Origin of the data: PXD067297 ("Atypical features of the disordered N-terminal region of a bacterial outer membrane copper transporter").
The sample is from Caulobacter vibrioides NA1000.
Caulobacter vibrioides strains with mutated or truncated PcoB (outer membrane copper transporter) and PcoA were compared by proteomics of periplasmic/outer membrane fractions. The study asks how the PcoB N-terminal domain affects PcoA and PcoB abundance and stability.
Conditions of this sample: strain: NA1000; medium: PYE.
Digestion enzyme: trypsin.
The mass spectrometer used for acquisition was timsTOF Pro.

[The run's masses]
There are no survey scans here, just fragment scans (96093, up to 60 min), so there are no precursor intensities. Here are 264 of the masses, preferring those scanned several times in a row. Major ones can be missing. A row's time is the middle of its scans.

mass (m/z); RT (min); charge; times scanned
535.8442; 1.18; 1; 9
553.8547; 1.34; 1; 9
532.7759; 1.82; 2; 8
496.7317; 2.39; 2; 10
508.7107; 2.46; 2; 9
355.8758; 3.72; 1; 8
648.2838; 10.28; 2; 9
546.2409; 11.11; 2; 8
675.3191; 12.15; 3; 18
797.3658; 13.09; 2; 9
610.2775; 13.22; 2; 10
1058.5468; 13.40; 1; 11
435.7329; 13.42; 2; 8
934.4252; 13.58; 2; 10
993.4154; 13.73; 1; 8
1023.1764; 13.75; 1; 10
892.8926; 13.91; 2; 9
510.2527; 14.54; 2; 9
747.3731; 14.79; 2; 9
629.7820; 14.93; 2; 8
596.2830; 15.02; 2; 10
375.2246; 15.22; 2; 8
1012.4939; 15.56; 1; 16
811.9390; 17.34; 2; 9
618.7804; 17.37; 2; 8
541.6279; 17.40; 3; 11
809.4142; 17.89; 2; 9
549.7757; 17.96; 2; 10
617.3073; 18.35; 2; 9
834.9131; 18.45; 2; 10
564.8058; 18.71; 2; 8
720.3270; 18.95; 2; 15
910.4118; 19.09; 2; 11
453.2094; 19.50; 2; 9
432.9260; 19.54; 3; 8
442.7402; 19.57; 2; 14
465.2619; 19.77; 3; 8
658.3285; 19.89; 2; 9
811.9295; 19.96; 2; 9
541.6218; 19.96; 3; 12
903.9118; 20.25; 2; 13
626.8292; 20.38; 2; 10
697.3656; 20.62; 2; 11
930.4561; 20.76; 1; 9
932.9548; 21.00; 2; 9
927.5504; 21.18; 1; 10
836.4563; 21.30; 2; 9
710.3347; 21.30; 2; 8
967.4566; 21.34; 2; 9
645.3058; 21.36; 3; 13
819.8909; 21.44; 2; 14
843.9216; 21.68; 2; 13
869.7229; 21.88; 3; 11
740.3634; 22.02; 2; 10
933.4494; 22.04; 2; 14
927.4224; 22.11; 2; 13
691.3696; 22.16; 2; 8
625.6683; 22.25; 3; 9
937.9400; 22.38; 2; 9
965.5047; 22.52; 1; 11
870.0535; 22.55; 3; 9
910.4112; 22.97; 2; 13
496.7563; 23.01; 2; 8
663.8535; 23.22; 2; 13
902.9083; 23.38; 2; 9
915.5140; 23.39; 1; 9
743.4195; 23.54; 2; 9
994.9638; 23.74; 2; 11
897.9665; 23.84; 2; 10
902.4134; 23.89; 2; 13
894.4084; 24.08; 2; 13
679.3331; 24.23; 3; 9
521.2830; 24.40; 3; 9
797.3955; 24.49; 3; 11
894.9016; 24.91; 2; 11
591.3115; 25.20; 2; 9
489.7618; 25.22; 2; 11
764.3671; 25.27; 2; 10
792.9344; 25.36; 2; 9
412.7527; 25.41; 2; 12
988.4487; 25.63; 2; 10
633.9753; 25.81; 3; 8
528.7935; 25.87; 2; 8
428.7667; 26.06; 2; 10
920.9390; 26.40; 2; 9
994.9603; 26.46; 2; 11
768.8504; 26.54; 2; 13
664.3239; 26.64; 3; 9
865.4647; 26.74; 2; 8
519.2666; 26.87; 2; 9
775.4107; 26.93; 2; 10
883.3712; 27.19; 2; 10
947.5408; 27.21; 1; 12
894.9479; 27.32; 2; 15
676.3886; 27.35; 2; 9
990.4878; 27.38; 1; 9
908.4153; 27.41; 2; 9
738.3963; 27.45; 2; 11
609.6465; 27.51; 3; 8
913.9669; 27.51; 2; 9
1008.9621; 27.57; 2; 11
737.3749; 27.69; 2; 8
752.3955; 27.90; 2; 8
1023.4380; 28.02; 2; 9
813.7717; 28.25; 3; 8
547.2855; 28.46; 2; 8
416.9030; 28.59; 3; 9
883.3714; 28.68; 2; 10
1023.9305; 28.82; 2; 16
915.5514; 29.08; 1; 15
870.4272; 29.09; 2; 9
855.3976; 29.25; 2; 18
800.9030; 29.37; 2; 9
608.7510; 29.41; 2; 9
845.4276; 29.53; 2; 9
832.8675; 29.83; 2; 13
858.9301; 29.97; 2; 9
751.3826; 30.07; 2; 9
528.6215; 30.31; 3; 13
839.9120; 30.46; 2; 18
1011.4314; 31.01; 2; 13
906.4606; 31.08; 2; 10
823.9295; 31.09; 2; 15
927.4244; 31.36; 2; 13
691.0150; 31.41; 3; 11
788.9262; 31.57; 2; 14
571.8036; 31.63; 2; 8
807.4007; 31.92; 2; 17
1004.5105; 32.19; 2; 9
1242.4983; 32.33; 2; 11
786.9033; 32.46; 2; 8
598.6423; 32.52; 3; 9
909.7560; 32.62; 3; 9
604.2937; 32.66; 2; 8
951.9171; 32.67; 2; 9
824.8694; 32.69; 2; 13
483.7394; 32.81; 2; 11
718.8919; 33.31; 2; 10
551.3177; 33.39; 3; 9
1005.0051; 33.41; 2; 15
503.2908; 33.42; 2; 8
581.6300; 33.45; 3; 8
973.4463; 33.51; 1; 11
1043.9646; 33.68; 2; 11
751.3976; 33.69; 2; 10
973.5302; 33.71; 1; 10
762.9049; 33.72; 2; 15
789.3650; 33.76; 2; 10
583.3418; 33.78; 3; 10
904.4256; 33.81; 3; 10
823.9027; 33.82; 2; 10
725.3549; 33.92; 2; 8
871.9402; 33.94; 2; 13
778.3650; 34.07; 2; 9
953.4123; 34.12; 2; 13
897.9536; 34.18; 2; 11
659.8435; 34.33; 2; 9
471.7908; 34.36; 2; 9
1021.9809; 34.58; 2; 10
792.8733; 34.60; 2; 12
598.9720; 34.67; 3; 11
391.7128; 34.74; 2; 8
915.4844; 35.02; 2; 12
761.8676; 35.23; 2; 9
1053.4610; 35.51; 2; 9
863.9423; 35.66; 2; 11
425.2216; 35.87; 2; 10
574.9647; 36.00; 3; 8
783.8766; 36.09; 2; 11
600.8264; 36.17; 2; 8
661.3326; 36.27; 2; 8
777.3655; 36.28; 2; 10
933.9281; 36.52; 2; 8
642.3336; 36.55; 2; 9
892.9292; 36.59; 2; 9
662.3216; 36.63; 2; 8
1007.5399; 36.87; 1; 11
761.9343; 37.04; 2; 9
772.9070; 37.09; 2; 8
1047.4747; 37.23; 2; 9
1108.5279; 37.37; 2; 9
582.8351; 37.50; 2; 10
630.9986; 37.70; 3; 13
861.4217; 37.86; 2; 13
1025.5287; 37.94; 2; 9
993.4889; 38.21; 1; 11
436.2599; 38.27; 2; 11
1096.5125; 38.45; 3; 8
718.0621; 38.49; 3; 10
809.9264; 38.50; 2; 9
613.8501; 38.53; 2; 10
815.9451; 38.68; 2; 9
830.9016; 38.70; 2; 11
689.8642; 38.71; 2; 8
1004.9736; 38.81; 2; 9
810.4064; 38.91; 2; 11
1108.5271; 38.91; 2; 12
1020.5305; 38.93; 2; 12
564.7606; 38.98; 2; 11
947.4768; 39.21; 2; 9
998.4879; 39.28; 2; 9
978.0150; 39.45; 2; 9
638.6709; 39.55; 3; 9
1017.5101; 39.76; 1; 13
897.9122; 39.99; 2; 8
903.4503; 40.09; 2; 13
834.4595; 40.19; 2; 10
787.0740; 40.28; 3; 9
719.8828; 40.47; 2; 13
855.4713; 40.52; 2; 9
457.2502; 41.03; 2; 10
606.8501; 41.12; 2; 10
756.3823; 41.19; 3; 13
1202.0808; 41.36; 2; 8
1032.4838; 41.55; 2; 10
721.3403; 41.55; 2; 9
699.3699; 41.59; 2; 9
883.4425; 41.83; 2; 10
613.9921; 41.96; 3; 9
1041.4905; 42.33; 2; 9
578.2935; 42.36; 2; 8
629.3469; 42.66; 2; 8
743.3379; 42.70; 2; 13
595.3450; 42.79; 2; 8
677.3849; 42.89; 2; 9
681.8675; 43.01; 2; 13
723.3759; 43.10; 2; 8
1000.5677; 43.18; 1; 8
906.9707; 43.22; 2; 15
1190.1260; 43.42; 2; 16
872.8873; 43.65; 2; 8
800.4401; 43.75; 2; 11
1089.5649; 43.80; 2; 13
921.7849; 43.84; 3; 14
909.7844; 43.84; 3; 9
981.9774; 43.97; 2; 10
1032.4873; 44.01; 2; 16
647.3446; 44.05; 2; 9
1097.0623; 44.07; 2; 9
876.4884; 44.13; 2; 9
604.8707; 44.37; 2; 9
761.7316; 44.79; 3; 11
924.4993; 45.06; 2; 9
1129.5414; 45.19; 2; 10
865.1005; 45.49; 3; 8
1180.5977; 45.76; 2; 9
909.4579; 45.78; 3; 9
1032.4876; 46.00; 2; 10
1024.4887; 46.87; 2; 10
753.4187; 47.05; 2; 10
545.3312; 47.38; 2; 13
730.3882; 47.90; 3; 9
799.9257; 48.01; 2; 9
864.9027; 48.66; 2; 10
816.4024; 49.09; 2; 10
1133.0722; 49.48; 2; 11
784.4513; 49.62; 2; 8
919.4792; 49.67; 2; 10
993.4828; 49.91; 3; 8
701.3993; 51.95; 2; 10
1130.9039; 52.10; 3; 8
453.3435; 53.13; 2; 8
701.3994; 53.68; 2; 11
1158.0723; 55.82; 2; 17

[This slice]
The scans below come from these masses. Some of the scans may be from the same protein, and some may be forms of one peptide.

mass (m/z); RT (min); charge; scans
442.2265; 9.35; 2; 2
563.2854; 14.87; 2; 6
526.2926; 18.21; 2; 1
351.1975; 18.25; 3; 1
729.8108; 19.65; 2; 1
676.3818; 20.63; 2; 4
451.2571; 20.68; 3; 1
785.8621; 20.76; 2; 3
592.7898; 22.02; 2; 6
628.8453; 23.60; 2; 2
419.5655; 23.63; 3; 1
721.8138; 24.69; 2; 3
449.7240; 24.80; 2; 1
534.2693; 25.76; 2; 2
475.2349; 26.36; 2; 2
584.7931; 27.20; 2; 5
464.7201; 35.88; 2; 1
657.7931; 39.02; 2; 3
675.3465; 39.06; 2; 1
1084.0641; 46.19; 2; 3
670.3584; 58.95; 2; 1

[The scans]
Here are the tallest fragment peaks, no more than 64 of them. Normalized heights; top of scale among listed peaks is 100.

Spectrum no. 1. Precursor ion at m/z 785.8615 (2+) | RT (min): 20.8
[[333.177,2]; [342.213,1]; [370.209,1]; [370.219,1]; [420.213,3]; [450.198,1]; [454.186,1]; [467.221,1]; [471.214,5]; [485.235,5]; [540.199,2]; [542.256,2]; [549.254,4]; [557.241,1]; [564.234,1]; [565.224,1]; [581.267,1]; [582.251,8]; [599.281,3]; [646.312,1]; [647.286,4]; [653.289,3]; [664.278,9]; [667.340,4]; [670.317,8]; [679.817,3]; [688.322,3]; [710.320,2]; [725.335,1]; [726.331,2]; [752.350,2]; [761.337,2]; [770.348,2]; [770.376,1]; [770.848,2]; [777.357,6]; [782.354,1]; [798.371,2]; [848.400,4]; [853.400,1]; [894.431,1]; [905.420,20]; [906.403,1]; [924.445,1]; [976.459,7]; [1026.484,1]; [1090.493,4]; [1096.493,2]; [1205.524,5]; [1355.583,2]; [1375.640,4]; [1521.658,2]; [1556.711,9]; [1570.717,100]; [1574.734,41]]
Peak assignments: 667.340 y5; 782.354 y6; 853.400 y7; 924.445 y8; 1096.493 y10; 1355.583 y12; 647.286 b6; 777.357 precursor-NH3^2+; 1570.717 precursor
Matches:
1. KSQMGDAADYSEIR - 90%

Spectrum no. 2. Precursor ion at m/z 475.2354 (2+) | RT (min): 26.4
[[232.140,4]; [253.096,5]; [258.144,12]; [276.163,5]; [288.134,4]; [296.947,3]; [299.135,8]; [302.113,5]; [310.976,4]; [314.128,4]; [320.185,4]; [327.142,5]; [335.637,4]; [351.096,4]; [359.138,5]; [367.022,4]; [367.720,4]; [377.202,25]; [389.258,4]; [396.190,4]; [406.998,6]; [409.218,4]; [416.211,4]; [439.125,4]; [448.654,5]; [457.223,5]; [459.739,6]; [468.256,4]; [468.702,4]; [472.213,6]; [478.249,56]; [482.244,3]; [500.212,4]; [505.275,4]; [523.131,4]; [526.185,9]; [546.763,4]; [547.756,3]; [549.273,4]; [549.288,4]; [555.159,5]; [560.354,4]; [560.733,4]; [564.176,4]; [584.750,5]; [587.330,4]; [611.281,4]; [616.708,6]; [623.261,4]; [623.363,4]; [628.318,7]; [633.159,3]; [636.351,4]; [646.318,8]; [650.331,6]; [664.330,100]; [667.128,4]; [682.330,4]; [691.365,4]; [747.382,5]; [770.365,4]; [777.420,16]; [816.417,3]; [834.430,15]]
Peak assignments: 377.202 y3; 478.249 y4; 664.330 y5; 777.420 y6; 834.430 y7; 472.213 b4; 646.318 y5-H2O; 816.417 y7-H2O; 258.144 a3; 288.134 internal WT
Matches:
1. DGLWTTEK - 99%

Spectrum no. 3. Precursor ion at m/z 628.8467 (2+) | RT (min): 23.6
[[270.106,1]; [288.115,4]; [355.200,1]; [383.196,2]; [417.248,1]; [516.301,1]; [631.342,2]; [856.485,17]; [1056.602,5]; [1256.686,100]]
Peak assignments: 417.248 y3; 631.342 y5; 856.485 y7; 1056.602 y9; 288.115 b3; 270.106 b3-H2O; 383.196 b4-H2O; 1256.686 precursor
Matches:
1. AESLPKDVIER - 99%

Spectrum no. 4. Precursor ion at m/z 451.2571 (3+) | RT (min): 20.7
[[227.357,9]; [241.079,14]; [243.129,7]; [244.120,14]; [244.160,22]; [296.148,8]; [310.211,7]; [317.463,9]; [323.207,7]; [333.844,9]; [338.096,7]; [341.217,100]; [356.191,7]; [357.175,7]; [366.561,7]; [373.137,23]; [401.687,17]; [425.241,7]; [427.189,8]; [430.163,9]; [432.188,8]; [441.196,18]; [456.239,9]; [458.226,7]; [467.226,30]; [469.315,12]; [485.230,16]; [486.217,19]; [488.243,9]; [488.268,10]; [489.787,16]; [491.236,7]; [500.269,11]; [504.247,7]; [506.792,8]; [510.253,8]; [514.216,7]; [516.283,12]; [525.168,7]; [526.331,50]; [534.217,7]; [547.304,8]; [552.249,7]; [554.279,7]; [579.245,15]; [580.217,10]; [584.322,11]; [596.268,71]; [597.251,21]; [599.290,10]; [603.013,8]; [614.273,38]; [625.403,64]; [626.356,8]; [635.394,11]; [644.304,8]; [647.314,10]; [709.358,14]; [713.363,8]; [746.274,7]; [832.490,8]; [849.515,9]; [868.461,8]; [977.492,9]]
Peak assignments: 341.217 y3; 469.315 y4; 526.331 y5; 625.403 y6; 357.175 b3; 485.230 b4; 614.273 b5; 323.207 y3-H2O; 849.515 y8-H2O; 489.787 y9-NH3^2+; 547.304 y10-NH3^2+; 467.226 b4-H2O; 596.268 b5-H2O; 597.251 b5-NH3; 709.358 b6-H2O; 373.137 internal DQE; 486.217 internal IDQE
Matches:
1. QIDQEIVGKPPK - 99%

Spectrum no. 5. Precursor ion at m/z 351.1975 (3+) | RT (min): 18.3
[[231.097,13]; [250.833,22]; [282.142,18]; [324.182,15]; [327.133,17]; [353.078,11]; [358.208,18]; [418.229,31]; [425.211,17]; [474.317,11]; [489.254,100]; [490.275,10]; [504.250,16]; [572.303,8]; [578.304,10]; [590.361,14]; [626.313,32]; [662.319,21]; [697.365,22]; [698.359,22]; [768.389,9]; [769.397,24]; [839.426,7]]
Peak assignments: 489.254 y4; 626.313 y5; 768.389 y7; 839.426 y8
Matches:
1. IVAAAHAGWR - 99%

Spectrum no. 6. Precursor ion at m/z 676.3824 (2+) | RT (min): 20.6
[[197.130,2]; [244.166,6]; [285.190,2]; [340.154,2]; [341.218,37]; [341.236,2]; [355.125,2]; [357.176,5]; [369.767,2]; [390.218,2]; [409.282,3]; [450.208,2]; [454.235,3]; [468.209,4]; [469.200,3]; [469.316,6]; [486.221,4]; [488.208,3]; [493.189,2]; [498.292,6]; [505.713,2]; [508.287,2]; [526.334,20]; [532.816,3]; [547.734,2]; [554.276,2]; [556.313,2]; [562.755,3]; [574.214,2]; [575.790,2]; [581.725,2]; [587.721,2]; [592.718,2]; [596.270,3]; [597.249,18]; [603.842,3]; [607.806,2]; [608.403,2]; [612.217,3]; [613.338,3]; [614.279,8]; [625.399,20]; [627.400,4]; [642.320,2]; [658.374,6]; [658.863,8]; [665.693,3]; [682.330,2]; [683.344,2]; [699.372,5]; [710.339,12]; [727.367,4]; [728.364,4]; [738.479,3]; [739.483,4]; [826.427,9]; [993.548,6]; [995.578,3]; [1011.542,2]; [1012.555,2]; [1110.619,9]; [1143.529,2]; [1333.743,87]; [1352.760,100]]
Same neutral mass as scan 4, at another charge and at about the same time. Shared peaks include that scan's b3, b5, y3, y4, y5 and y6.
Peak assignments: 244.166 y2; 341.218 y3; 469.316 y4; 526.334 y5; 625.399 y6; 738.479 y7; 995.578 y9; 498.292 y9^2+; 1110.619 y10; 357.176 b3; 614.279 b5; 727.367 b6; 826.427 b7; 1011.542 b9; 603.842 y11-NH3^2+; 340.154 b3-NH3; 468.209 b4-NH3; 596.270 b5-H2O; 597.249 b5-NH3; 710.339 b6-NH3; 993.548 b9-H2O; 285.190 internal VGK; 486.221 internal IDQE
Matches:
1. QIDQEIVGKPPK - 98%

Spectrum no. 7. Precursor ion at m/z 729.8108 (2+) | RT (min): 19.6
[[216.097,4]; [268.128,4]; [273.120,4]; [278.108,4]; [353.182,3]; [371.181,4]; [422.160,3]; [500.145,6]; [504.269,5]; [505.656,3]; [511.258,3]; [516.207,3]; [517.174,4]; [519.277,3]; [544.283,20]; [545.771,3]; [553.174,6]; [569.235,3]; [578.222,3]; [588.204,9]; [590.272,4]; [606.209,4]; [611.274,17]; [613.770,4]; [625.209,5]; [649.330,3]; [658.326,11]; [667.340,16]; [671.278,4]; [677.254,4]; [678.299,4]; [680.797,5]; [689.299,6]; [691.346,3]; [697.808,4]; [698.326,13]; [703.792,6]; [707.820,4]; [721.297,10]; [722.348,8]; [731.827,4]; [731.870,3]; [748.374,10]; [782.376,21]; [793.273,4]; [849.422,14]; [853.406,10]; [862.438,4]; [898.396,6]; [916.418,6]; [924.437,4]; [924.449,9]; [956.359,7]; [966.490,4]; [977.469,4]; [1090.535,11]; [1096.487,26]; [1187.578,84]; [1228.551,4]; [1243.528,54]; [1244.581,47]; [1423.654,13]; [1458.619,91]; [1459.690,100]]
Against scan 1, the neutral mass is about 112.10 Da lighter. The peaks in common include scan 1's y5, y7, y8 and y10.
Peak assignments: 504.269 y4; 667.340 y5; 782.376 y6; 853.406 y7; 924.437 y8; 1096.487 y10; 1243.528 y11; 216.097 b2; 606.209 b6; 677.254 b7; 649.330 y5-H2O; 517.174 b5-H2O; 588.204 b6-H2O; 578.222 a6; 697.808 precursor-CH4SO^2+; 721.297 precursor-NH3^2+; 1458.619 precursor
Matches:
1. SQM(ox)GDAADYSEIR - 99%

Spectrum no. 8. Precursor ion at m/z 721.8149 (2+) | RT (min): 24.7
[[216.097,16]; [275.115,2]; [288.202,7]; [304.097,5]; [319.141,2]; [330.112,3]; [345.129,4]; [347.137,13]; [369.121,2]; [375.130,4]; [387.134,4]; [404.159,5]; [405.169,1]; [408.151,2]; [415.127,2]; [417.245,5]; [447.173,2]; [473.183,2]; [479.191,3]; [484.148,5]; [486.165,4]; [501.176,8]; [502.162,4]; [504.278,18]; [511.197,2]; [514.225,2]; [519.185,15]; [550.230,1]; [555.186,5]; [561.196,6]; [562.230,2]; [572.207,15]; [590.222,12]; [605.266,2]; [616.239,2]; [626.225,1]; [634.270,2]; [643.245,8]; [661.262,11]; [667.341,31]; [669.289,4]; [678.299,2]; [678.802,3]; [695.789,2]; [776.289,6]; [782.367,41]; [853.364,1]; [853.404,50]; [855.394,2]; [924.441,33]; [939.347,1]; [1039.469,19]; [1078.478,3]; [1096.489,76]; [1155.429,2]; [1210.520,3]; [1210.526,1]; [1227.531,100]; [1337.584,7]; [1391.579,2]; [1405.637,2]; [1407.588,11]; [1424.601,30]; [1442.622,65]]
Compared with scan 7, this peptide measures about 15.99 Da lighter. Shared peaks include scan 7's b2, y4, y5, y6, y7, y8 and y10. Shifted by that mass: that scan's b6 to 590.222, b7 to 661.262, y11 to 1227.531.
Peak assignments: 288.202 y2; 417.245 y3; 504.278 y4; 667.341 y5; 782.367 y6; 853.404 y7; 924.441 y8; 1039.469 y9; 1096.489 y10; 1227.531 y11; 678.299 y12^2+; 216.097 b2; 347.137 b3; 404.159 b4; 519.185 b5; 590.222 b6; 661.262 b7; 776.289 b8; 939.347 b9; 1155.429 b11; 1078.478 y10-H2O; 1210.520 y11-NH3; 605.266 y11-H2O^2+; 1337.584 y12-H2O; 669.289 y12-H2O^2+; 330.112 b3-NH3; 387.134 b4-NH3; 501.176 b5-H2O; 502.162 b5-NH3; 572.207 b6-H2O; 643.245 b7-H2O; 319.141 a3; 562.230 a6; 1442.622 precursor; 304.097 internal MGD; 375.130 internal MGDA; 678.802 y12^2+ isotope
Matches:
1. SQMGDAADYSEIR - 99%

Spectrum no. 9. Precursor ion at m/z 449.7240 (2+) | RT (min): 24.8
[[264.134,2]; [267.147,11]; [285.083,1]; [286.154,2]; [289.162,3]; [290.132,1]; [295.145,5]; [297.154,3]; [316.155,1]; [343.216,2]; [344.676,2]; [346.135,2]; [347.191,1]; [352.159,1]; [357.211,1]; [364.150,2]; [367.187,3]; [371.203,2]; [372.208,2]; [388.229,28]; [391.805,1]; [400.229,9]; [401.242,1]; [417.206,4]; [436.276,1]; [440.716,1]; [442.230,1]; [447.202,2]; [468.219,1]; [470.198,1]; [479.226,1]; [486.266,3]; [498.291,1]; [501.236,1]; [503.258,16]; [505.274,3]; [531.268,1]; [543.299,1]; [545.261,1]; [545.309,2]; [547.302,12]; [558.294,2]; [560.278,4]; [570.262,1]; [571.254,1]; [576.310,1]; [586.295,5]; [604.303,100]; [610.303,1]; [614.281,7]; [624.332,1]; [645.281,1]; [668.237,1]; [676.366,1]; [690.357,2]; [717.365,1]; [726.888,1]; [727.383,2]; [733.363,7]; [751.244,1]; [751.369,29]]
Peak assignments: 289.162 y2; 388.229 y3; 503.258 y4; 604.303 y5; 751.369 y6; 295.145 b2; 371.203 y3-NH3; 586.295 y5-H2O; 733.363 y6-H2O; 367.187 y6-H2O^2+; 267.147 a2; 440.716 precursor-H2O^2+; 364.150 internal FTD
Matches:
1. FFTDVNR - 99%

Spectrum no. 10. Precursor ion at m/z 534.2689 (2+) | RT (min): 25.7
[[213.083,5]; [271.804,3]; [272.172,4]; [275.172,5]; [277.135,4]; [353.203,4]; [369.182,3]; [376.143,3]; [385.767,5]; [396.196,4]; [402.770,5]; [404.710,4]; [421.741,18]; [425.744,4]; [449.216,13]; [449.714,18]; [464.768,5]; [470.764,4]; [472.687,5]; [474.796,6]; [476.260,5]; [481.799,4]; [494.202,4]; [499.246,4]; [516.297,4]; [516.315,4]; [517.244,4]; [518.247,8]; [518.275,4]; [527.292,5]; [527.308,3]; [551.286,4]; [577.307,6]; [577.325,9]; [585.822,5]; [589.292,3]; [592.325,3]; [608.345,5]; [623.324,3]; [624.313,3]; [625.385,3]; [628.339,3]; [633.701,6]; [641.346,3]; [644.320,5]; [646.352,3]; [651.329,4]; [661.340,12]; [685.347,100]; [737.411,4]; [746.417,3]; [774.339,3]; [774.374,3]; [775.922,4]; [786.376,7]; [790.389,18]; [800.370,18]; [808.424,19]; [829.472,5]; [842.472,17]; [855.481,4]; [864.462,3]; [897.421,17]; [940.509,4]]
Peak assignments: 272.172 y2; 685.347 y6; 800.370 y7; 897.421 y8; 449.216 y8^2+; 551.286 b6; 369.182 y3-NH3; 499.246 y4-H2O
Matches:
1. GLPDPAMNPR - 99%

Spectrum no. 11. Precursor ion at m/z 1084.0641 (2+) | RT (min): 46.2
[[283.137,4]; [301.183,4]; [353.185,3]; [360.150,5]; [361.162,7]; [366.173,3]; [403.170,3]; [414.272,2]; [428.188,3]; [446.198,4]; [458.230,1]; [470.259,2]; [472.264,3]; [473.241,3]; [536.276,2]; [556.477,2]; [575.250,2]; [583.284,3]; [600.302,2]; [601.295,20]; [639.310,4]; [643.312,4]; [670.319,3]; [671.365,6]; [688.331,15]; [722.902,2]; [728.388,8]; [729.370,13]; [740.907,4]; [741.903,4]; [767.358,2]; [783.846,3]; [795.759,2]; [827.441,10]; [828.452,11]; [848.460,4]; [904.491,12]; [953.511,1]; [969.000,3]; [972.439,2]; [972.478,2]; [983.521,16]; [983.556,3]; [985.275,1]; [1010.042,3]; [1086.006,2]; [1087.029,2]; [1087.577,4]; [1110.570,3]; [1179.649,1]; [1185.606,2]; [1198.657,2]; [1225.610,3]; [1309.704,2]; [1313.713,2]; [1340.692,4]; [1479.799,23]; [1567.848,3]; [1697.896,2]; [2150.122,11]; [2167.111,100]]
Peak assignments: 301.183 y3; 414.272 y4; 671.365 y6; 728.388 y7; 827.441 y8; 983.521 y10; 1479.799 y15; 904.491 y19^2+; 969.000 y20^2+; 473.241 b4; 601.295 b6; 688.331 b7; 1340.692 b14; 1179.649 y12-H2O; 1010.042 y21-NH3^2+; 583.284 b6-H2O; 670.319 b7-H2O; 2167.111 precursor; 283.137 internal PAN
Matches:
1. MVELGASPANITGVVGPC(cam)IGPK - 99%

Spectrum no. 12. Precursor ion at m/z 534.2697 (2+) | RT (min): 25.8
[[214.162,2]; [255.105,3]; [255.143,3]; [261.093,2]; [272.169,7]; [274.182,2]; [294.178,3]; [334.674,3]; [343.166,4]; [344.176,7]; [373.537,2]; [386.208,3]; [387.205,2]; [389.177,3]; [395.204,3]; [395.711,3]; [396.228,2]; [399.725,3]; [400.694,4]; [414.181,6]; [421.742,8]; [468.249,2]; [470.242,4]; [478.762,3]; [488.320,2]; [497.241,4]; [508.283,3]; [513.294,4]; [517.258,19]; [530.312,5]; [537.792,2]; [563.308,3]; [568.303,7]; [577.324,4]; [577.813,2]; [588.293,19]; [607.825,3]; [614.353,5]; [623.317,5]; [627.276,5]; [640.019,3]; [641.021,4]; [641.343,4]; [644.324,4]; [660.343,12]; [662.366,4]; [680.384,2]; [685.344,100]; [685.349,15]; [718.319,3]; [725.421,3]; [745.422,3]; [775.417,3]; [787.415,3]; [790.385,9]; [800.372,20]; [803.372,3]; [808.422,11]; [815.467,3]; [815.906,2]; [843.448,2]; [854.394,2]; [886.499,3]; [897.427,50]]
Same precursor as scan 10 and at about the same time. Recurring here: scan 10's y2, y6, y7 and y8.
Peak assignments: 272.169 y2; 386.208 y3; 517.258 y4; 588.293 y5; 685.344 y6; 800.372 y7; 400.694 y7^2+; 897.427 y8; 255.143 y2-NH3; 497.241 y9-NH3^2+; 414.181 internal PAMN
Matches:
1. GLPDPAMNPR - 99%

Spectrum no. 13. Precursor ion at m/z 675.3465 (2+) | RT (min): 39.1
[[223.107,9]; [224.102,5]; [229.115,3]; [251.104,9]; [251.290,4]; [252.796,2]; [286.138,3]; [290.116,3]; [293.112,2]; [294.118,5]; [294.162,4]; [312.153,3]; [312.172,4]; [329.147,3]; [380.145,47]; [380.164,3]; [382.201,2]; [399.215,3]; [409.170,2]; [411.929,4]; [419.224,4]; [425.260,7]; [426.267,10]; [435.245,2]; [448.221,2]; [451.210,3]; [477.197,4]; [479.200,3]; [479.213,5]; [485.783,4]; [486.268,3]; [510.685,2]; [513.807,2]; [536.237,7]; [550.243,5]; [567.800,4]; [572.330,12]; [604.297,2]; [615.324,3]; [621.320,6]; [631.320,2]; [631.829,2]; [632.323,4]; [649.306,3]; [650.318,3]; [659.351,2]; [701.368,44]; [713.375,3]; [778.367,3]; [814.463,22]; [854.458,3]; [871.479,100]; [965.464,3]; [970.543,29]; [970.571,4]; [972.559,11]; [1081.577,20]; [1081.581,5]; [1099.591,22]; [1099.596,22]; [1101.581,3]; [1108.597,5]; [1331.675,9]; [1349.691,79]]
Peak assignments: 312.172 y2; 425.260 y3; 572.330 y4; 701.368 y5; 814.463 y6; 871.479 y7; 970.543 y8; 485.783 y8^2+; 1099.591 y9; 631.829 y10^2+; 251.104 b2; 380.145 b3; 479.213 b4; 536.237 b5; 778.367 b7; 399.215 y6-NH3^2+; 854.458 y7-NH3; 1081.577 y9-H2O; 631.320 b6-H2O; 223.107 a2; 1349.691 precursor; 286.138 internal EVG; 293.112 internal YE
Matches:
1. SYEVGLEFLHR - 99%

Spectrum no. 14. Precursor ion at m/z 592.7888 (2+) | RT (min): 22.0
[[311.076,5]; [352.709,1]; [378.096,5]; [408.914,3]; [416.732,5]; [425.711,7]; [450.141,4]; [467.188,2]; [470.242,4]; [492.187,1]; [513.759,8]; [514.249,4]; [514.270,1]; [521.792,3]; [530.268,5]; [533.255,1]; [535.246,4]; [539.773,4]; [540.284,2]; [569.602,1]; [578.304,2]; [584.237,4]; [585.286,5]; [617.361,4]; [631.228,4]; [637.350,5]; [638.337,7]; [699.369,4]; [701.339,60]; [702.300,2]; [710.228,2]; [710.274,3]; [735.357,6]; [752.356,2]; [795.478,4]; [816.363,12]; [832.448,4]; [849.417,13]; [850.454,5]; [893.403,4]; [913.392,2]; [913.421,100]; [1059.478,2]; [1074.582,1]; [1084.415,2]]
Peak assignments: 533.255 y4; 701.339 y6; 816.363 y7; 513.759 y9^2+; 913.421 b9; 637.350 y6-CH4SO; 849.417 b9-CH4SO
Matches:
1. TGLPDPAM(ox)NPR - 99%

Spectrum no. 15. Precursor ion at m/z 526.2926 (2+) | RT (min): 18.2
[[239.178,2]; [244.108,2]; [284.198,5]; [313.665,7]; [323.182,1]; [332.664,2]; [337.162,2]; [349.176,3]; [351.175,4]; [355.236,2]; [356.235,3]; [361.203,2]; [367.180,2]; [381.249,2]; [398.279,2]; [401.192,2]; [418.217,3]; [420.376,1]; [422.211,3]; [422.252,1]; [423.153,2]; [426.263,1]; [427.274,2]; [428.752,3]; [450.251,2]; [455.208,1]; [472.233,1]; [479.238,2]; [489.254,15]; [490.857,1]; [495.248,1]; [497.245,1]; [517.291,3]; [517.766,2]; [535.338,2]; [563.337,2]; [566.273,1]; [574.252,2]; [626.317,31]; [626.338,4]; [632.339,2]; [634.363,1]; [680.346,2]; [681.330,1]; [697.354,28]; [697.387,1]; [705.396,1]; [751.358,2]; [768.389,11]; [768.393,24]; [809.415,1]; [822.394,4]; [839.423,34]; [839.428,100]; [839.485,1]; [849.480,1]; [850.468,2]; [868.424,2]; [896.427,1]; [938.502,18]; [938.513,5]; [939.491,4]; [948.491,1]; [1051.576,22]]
The same neutral mass as scan 5, at another charge and at about the same time. Recurring here: scan 5's y4, y5, y7 and y8.
Peak assignments: 361.203 y2; 418.217 y3; 489.254 y4; 626.317 y5; 313.665 y5^2+; 697.354 y6; 349.176 y6^2+; 768.389 y7; 839.428 y8; 938.502 y9; 284.198 b3; 355.236 b4; 426.263 b5; 563.337 b6; 634.363 b7; 401.192 y3-NH3; 472.233 y4-NH3; 751.358 y7-NH3; 822.394 y8-NH3; 398.279 a5; 535.338 a6; 517.291 precursor-H2O^2+; 1051.576 precursor; 244.108 internal GW; 337.162 internal AHAG
Matches:
1. IVAAAHAGWR - 99%

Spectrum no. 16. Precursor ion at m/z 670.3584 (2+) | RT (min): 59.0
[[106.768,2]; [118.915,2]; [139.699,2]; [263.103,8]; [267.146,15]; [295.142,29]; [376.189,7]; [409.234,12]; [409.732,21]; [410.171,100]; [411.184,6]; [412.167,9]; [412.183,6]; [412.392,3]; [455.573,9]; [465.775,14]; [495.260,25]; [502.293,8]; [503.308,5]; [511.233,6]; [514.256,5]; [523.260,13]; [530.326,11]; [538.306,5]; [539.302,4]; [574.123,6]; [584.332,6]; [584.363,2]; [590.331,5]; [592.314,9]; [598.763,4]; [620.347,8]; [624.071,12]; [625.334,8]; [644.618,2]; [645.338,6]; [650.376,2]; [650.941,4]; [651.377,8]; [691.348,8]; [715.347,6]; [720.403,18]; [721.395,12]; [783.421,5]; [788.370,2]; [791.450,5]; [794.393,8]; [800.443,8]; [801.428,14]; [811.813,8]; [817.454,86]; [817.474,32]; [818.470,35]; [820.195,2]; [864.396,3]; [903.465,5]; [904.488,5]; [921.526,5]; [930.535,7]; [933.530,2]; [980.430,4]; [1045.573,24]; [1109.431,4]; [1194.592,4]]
Peak assignments: 502.293 y4; 720.403 y6; 817.454 y7; 409.234 y7^2+; 930.535 y8; 465.775 y8^2+; 1045.573 y9; 295.142 b2; 410.171 b3; 523.260 b4; 691.348 b6; 800.443 y7-NH3; 267.146 a2; 495.260 a4; 263.103 internal FD; 376.189 internal FDL
Matches:
1. FFDLPAFVLDR - 99%

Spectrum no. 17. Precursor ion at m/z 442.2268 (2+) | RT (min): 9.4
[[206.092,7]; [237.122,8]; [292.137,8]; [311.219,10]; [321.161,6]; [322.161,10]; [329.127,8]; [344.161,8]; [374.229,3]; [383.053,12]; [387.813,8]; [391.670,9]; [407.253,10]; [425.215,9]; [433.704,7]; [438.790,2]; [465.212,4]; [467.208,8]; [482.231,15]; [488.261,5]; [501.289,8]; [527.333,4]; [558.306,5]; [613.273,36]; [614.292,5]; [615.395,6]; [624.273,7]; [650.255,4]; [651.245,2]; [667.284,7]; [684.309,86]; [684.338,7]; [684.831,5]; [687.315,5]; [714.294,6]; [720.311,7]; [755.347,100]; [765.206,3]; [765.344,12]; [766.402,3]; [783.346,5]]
Peak assignments: 425.215 y3; 482.231 y4; 613.273 y5; 684.309 y6; 755.347 y7; 465.212 y4-NH3; 667.284 y6-NH3; 433.704 precursor-NH3^2+
Matches:
1. KAAMGSYR - 99%

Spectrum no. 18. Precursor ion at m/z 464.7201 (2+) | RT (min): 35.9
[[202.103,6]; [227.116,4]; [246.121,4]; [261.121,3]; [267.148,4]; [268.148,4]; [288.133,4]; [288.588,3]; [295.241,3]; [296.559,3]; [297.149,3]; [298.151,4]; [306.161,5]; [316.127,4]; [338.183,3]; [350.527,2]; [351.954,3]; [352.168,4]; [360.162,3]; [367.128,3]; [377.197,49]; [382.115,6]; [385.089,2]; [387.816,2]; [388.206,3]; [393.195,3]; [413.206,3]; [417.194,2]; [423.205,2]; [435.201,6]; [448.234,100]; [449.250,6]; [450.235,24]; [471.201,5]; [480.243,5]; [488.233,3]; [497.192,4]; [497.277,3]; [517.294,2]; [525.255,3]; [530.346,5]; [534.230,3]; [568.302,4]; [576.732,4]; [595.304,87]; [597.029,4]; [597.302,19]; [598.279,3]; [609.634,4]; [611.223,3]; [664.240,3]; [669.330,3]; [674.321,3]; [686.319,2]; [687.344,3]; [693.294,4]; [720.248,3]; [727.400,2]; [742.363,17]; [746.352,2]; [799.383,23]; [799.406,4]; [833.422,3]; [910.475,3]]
Peak assignments: 306.161 y2; 377.197 y3; 448.234 y4; 595.304 y5; 298.151 y5^2+; 742.363 y6; 799.383 y7; 316.127 b3-H2O; 534.230 b5-H2O; 352.168 internal GFF; 423.205 internal GFFA
Matches:
1. EGFFAAMR - 99%

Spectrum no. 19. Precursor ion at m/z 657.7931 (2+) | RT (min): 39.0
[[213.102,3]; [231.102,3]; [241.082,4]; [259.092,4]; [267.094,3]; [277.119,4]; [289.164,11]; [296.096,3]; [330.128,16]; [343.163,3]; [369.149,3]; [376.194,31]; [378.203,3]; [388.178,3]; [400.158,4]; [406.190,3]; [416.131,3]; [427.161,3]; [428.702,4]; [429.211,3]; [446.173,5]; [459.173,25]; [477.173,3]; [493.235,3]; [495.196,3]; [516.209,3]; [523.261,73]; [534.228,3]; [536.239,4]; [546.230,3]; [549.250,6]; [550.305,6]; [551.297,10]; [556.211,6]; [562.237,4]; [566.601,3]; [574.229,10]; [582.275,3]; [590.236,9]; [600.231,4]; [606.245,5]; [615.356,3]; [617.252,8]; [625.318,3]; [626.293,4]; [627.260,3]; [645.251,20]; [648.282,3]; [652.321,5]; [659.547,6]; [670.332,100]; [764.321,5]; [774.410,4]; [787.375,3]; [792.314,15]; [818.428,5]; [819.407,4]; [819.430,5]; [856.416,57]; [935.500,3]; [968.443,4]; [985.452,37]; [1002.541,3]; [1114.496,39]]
Peak assignments: 289.164 y2; 376.194 y3; 523.261 y4; 670.332 y5; 856.416 y6; 428.702 y6^2+; 985.452 y7; 493.235 y7^2+; 1114.496 y8; 330.128 b3; 459.173 b4; 645.251 b5; 792.314 b6; 652.321 y5-H2O; 617.252 a5; 764.321 a6; 241.082 internal EE-H2O; 259.092 internal EE
Matches:
1. AEEEWFFSNR - 99%

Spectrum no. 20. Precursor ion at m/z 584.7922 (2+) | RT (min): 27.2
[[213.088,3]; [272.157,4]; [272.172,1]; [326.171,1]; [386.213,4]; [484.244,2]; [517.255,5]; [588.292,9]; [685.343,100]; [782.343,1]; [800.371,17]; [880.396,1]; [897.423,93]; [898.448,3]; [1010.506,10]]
Compared with scan 14, this peptide measures about 15.99 Da lighter. Shifted by that mass: scan 14's b9 to 897.423, y4 to 517.255, y6 to 685.343, y7 to 800.371.
Peak assignments: 272.172 y2; 386.213 y3; 517.255 y4; 588.292 y5; 685.343 y6; 800.371 y7; 1010.506 y9; 272.157 b3; 484.244 b5; 897.423 b9; 880.396 b9-NH3; 213.088 internal PD; 326.171 internal LPD
Matches:
1. TGLPDPAMNPR - 99%

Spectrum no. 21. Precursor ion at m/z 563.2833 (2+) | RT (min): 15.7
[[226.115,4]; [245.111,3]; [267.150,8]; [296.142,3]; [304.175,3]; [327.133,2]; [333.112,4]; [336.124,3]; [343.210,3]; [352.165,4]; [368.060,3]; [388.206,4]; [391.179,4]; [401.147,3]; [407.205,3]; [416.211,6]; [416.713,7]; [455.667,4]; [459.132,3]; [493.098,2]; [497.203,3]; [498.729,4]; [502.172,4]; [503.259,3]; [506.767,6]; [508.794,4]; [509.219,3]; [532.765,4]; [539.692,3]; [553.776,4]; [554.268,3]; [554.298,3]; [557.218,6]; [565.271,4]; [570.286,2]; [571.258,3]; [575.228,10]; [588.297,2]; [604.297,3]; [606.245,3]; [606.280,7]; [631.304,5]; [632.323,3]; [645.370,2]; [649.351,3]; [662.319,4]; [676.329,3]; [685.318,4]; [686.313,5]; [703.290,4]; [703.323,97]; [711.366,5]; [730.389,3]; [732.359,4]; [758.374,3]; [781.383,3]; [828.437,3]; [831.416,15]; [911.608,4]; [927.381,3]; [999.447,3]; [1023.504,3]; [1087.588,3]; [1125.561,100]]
Peak assignments: 391.179 y3; 703.323 y7; 352.165 y7^2+; 831.416 y8; 416.211 y8^2+; 245.111 y2-NH3; 685.318 y7-H2O; 407.205 y8-H2O^2+; 503.259 b4-NH3; 267.150 a2; 554.268 precursor-H2O^2+; 557.218 internal PGASED; 416.713 y8^2+ isotope
Matches:
1. FFKPGASEDK - 90%

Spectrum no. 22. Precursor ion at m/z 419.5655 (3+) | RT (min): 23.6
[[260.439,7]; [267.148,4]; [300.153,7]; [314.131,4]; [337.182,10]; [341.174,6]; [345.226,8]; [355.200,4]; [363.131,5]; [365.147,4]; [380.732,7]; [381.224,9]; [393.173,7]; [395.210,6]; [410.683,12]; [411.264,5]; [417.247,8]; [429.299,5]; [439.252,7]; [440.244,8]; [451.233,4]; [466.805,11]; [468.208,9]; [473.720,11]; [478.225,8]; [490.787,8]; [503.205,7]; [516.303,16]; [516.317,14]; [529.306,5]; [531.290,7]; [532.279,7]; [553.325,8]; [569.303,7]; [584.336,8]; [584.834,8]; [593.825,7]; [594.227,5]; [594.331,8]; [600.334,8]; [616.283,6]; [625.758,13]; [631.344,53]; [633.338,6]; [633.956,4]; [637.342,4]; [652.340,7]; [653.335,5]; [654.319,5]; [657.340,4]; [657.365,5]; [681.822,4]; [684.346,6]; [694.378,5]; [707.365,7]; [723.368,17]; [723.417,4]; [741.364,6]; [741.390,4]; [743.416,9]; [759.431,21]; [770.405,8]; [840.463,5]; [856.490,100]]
Same neutral mass as scan 3, at another charge and at about the same time. Recurring here: that scan's y3, y5 and y7.
Peak assignments: 417.247 y3; 516.317 y4; 631.344 y5; 759.431 y6; 856.490 y7; 741.390 b7; 840.463 b8; 723.368 b7-H2O
Matches:
1. AESLPKDVIER - 95%

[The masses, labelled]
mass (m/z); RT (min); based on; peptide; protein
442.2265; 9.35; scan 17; KAAMGSYR; Uncharacterized protein (A0A0H3CDE9)
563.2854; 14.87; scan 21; FFKPGASEDK; Purine nucleoside phosphorylase (A0A0H3C4W1)
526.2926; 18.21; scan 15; IVAAAHAGWR; Purine nucleoside phosphorylase (A0A0H3C4W1)
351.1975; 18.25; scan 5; IVAAAHAGWR; Purine nucleoside phosphorylase (A0A0H3C4W1)
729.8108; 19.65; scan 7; SQM(ox)GDAADYSEIR; CCNA_03352
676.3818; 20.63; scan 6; QIDQEIVGKPPK; Uncharacterized protein (A0A0H3CDE9)
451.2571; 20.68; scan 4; QIDQEIVGKPPK; Uncharacterized protein (A0A0H3CDE9)
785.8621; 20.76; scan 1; KSQMGDAADYSEIR; CCNA_03352
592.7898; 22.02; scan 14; TGLPDPAM(ox)NPR; CCNA_03352
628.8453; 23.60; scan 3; AESLPKDVIER; CCNA_03352
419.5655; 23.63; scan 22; AESLPKDVIER; CCNA_03352
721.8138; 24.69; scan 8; SQMGDAADYSEIR; CCNA_03352
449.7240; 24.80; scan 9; FFTDVNR; Inosine-uridine nucleoside N-ribohydrolase (A0A0H3C7Y5)
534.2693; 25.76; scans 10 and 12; GLPDPAMNPR; CCNA_03352
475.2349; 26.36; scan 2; DGLWTTEK; Inosine-uridine nucleoside N-ribohydrolase (A0A0H3C7Y5)
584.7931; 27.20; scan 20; TGLPDPAMNPR; CCNA_03352
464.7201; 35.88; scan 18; EGFFAAMR; Inosine-uridine nucleoside N-ribohydrolase (A0A0H3C7Y5)
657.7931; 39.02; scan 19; AEEEWFFSNR; Purine nucleoside phosphorylase (A0A0H3C4W1)
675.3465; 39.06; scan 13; SYEVGLEFLHR; Purine nucleoside phosphorylase (A0A0H3C4W1)
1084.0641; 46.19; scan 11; MVELGASPANITGVVGPC(cam)IGPK; Purine nucleoside phosphorylase (A0A0H3C4W1)
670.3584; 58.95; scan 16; FFDLPAFVLDR; Purine nucleoside phosphorylase (A0A0H3C4W1)

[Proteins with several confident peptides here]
- Scans 1, 3, 7, 8, 10, 12, 14, 20 and 22: 5 peptides of Probable transcriptional regulatory protein CCNA_03352 (CCNA_03352, B8H462). These scans cover residues 38-48, 58-68 and 72-85 of its 251 residues.
- Scans 2, 9 and 18: 3 peptides of Inosine-uridine nucleoside N-ribohydrolase (CCNA_02005, A0A0H3C7Y5). These scans cover residues 195-202, 216-222 and 308-315 of its 319 residues.
- Scans 4, 6 and 17: 2 peptides of Uncharacterized protein (CCNA_02913, A0A0H3CDE9). These scans cover residues 138-149 and 158-165 of its 185 residues.
- Scans 5, 11, 13, 15, 16, 19 and 21: 6 peptides of Purine nucleoside phosphorylase (CCNA_00523, A0A0H3C4W1). These scans cover residues 126-135, 149-181, 192-201, 203-213 and 231-240 of its 261 residues.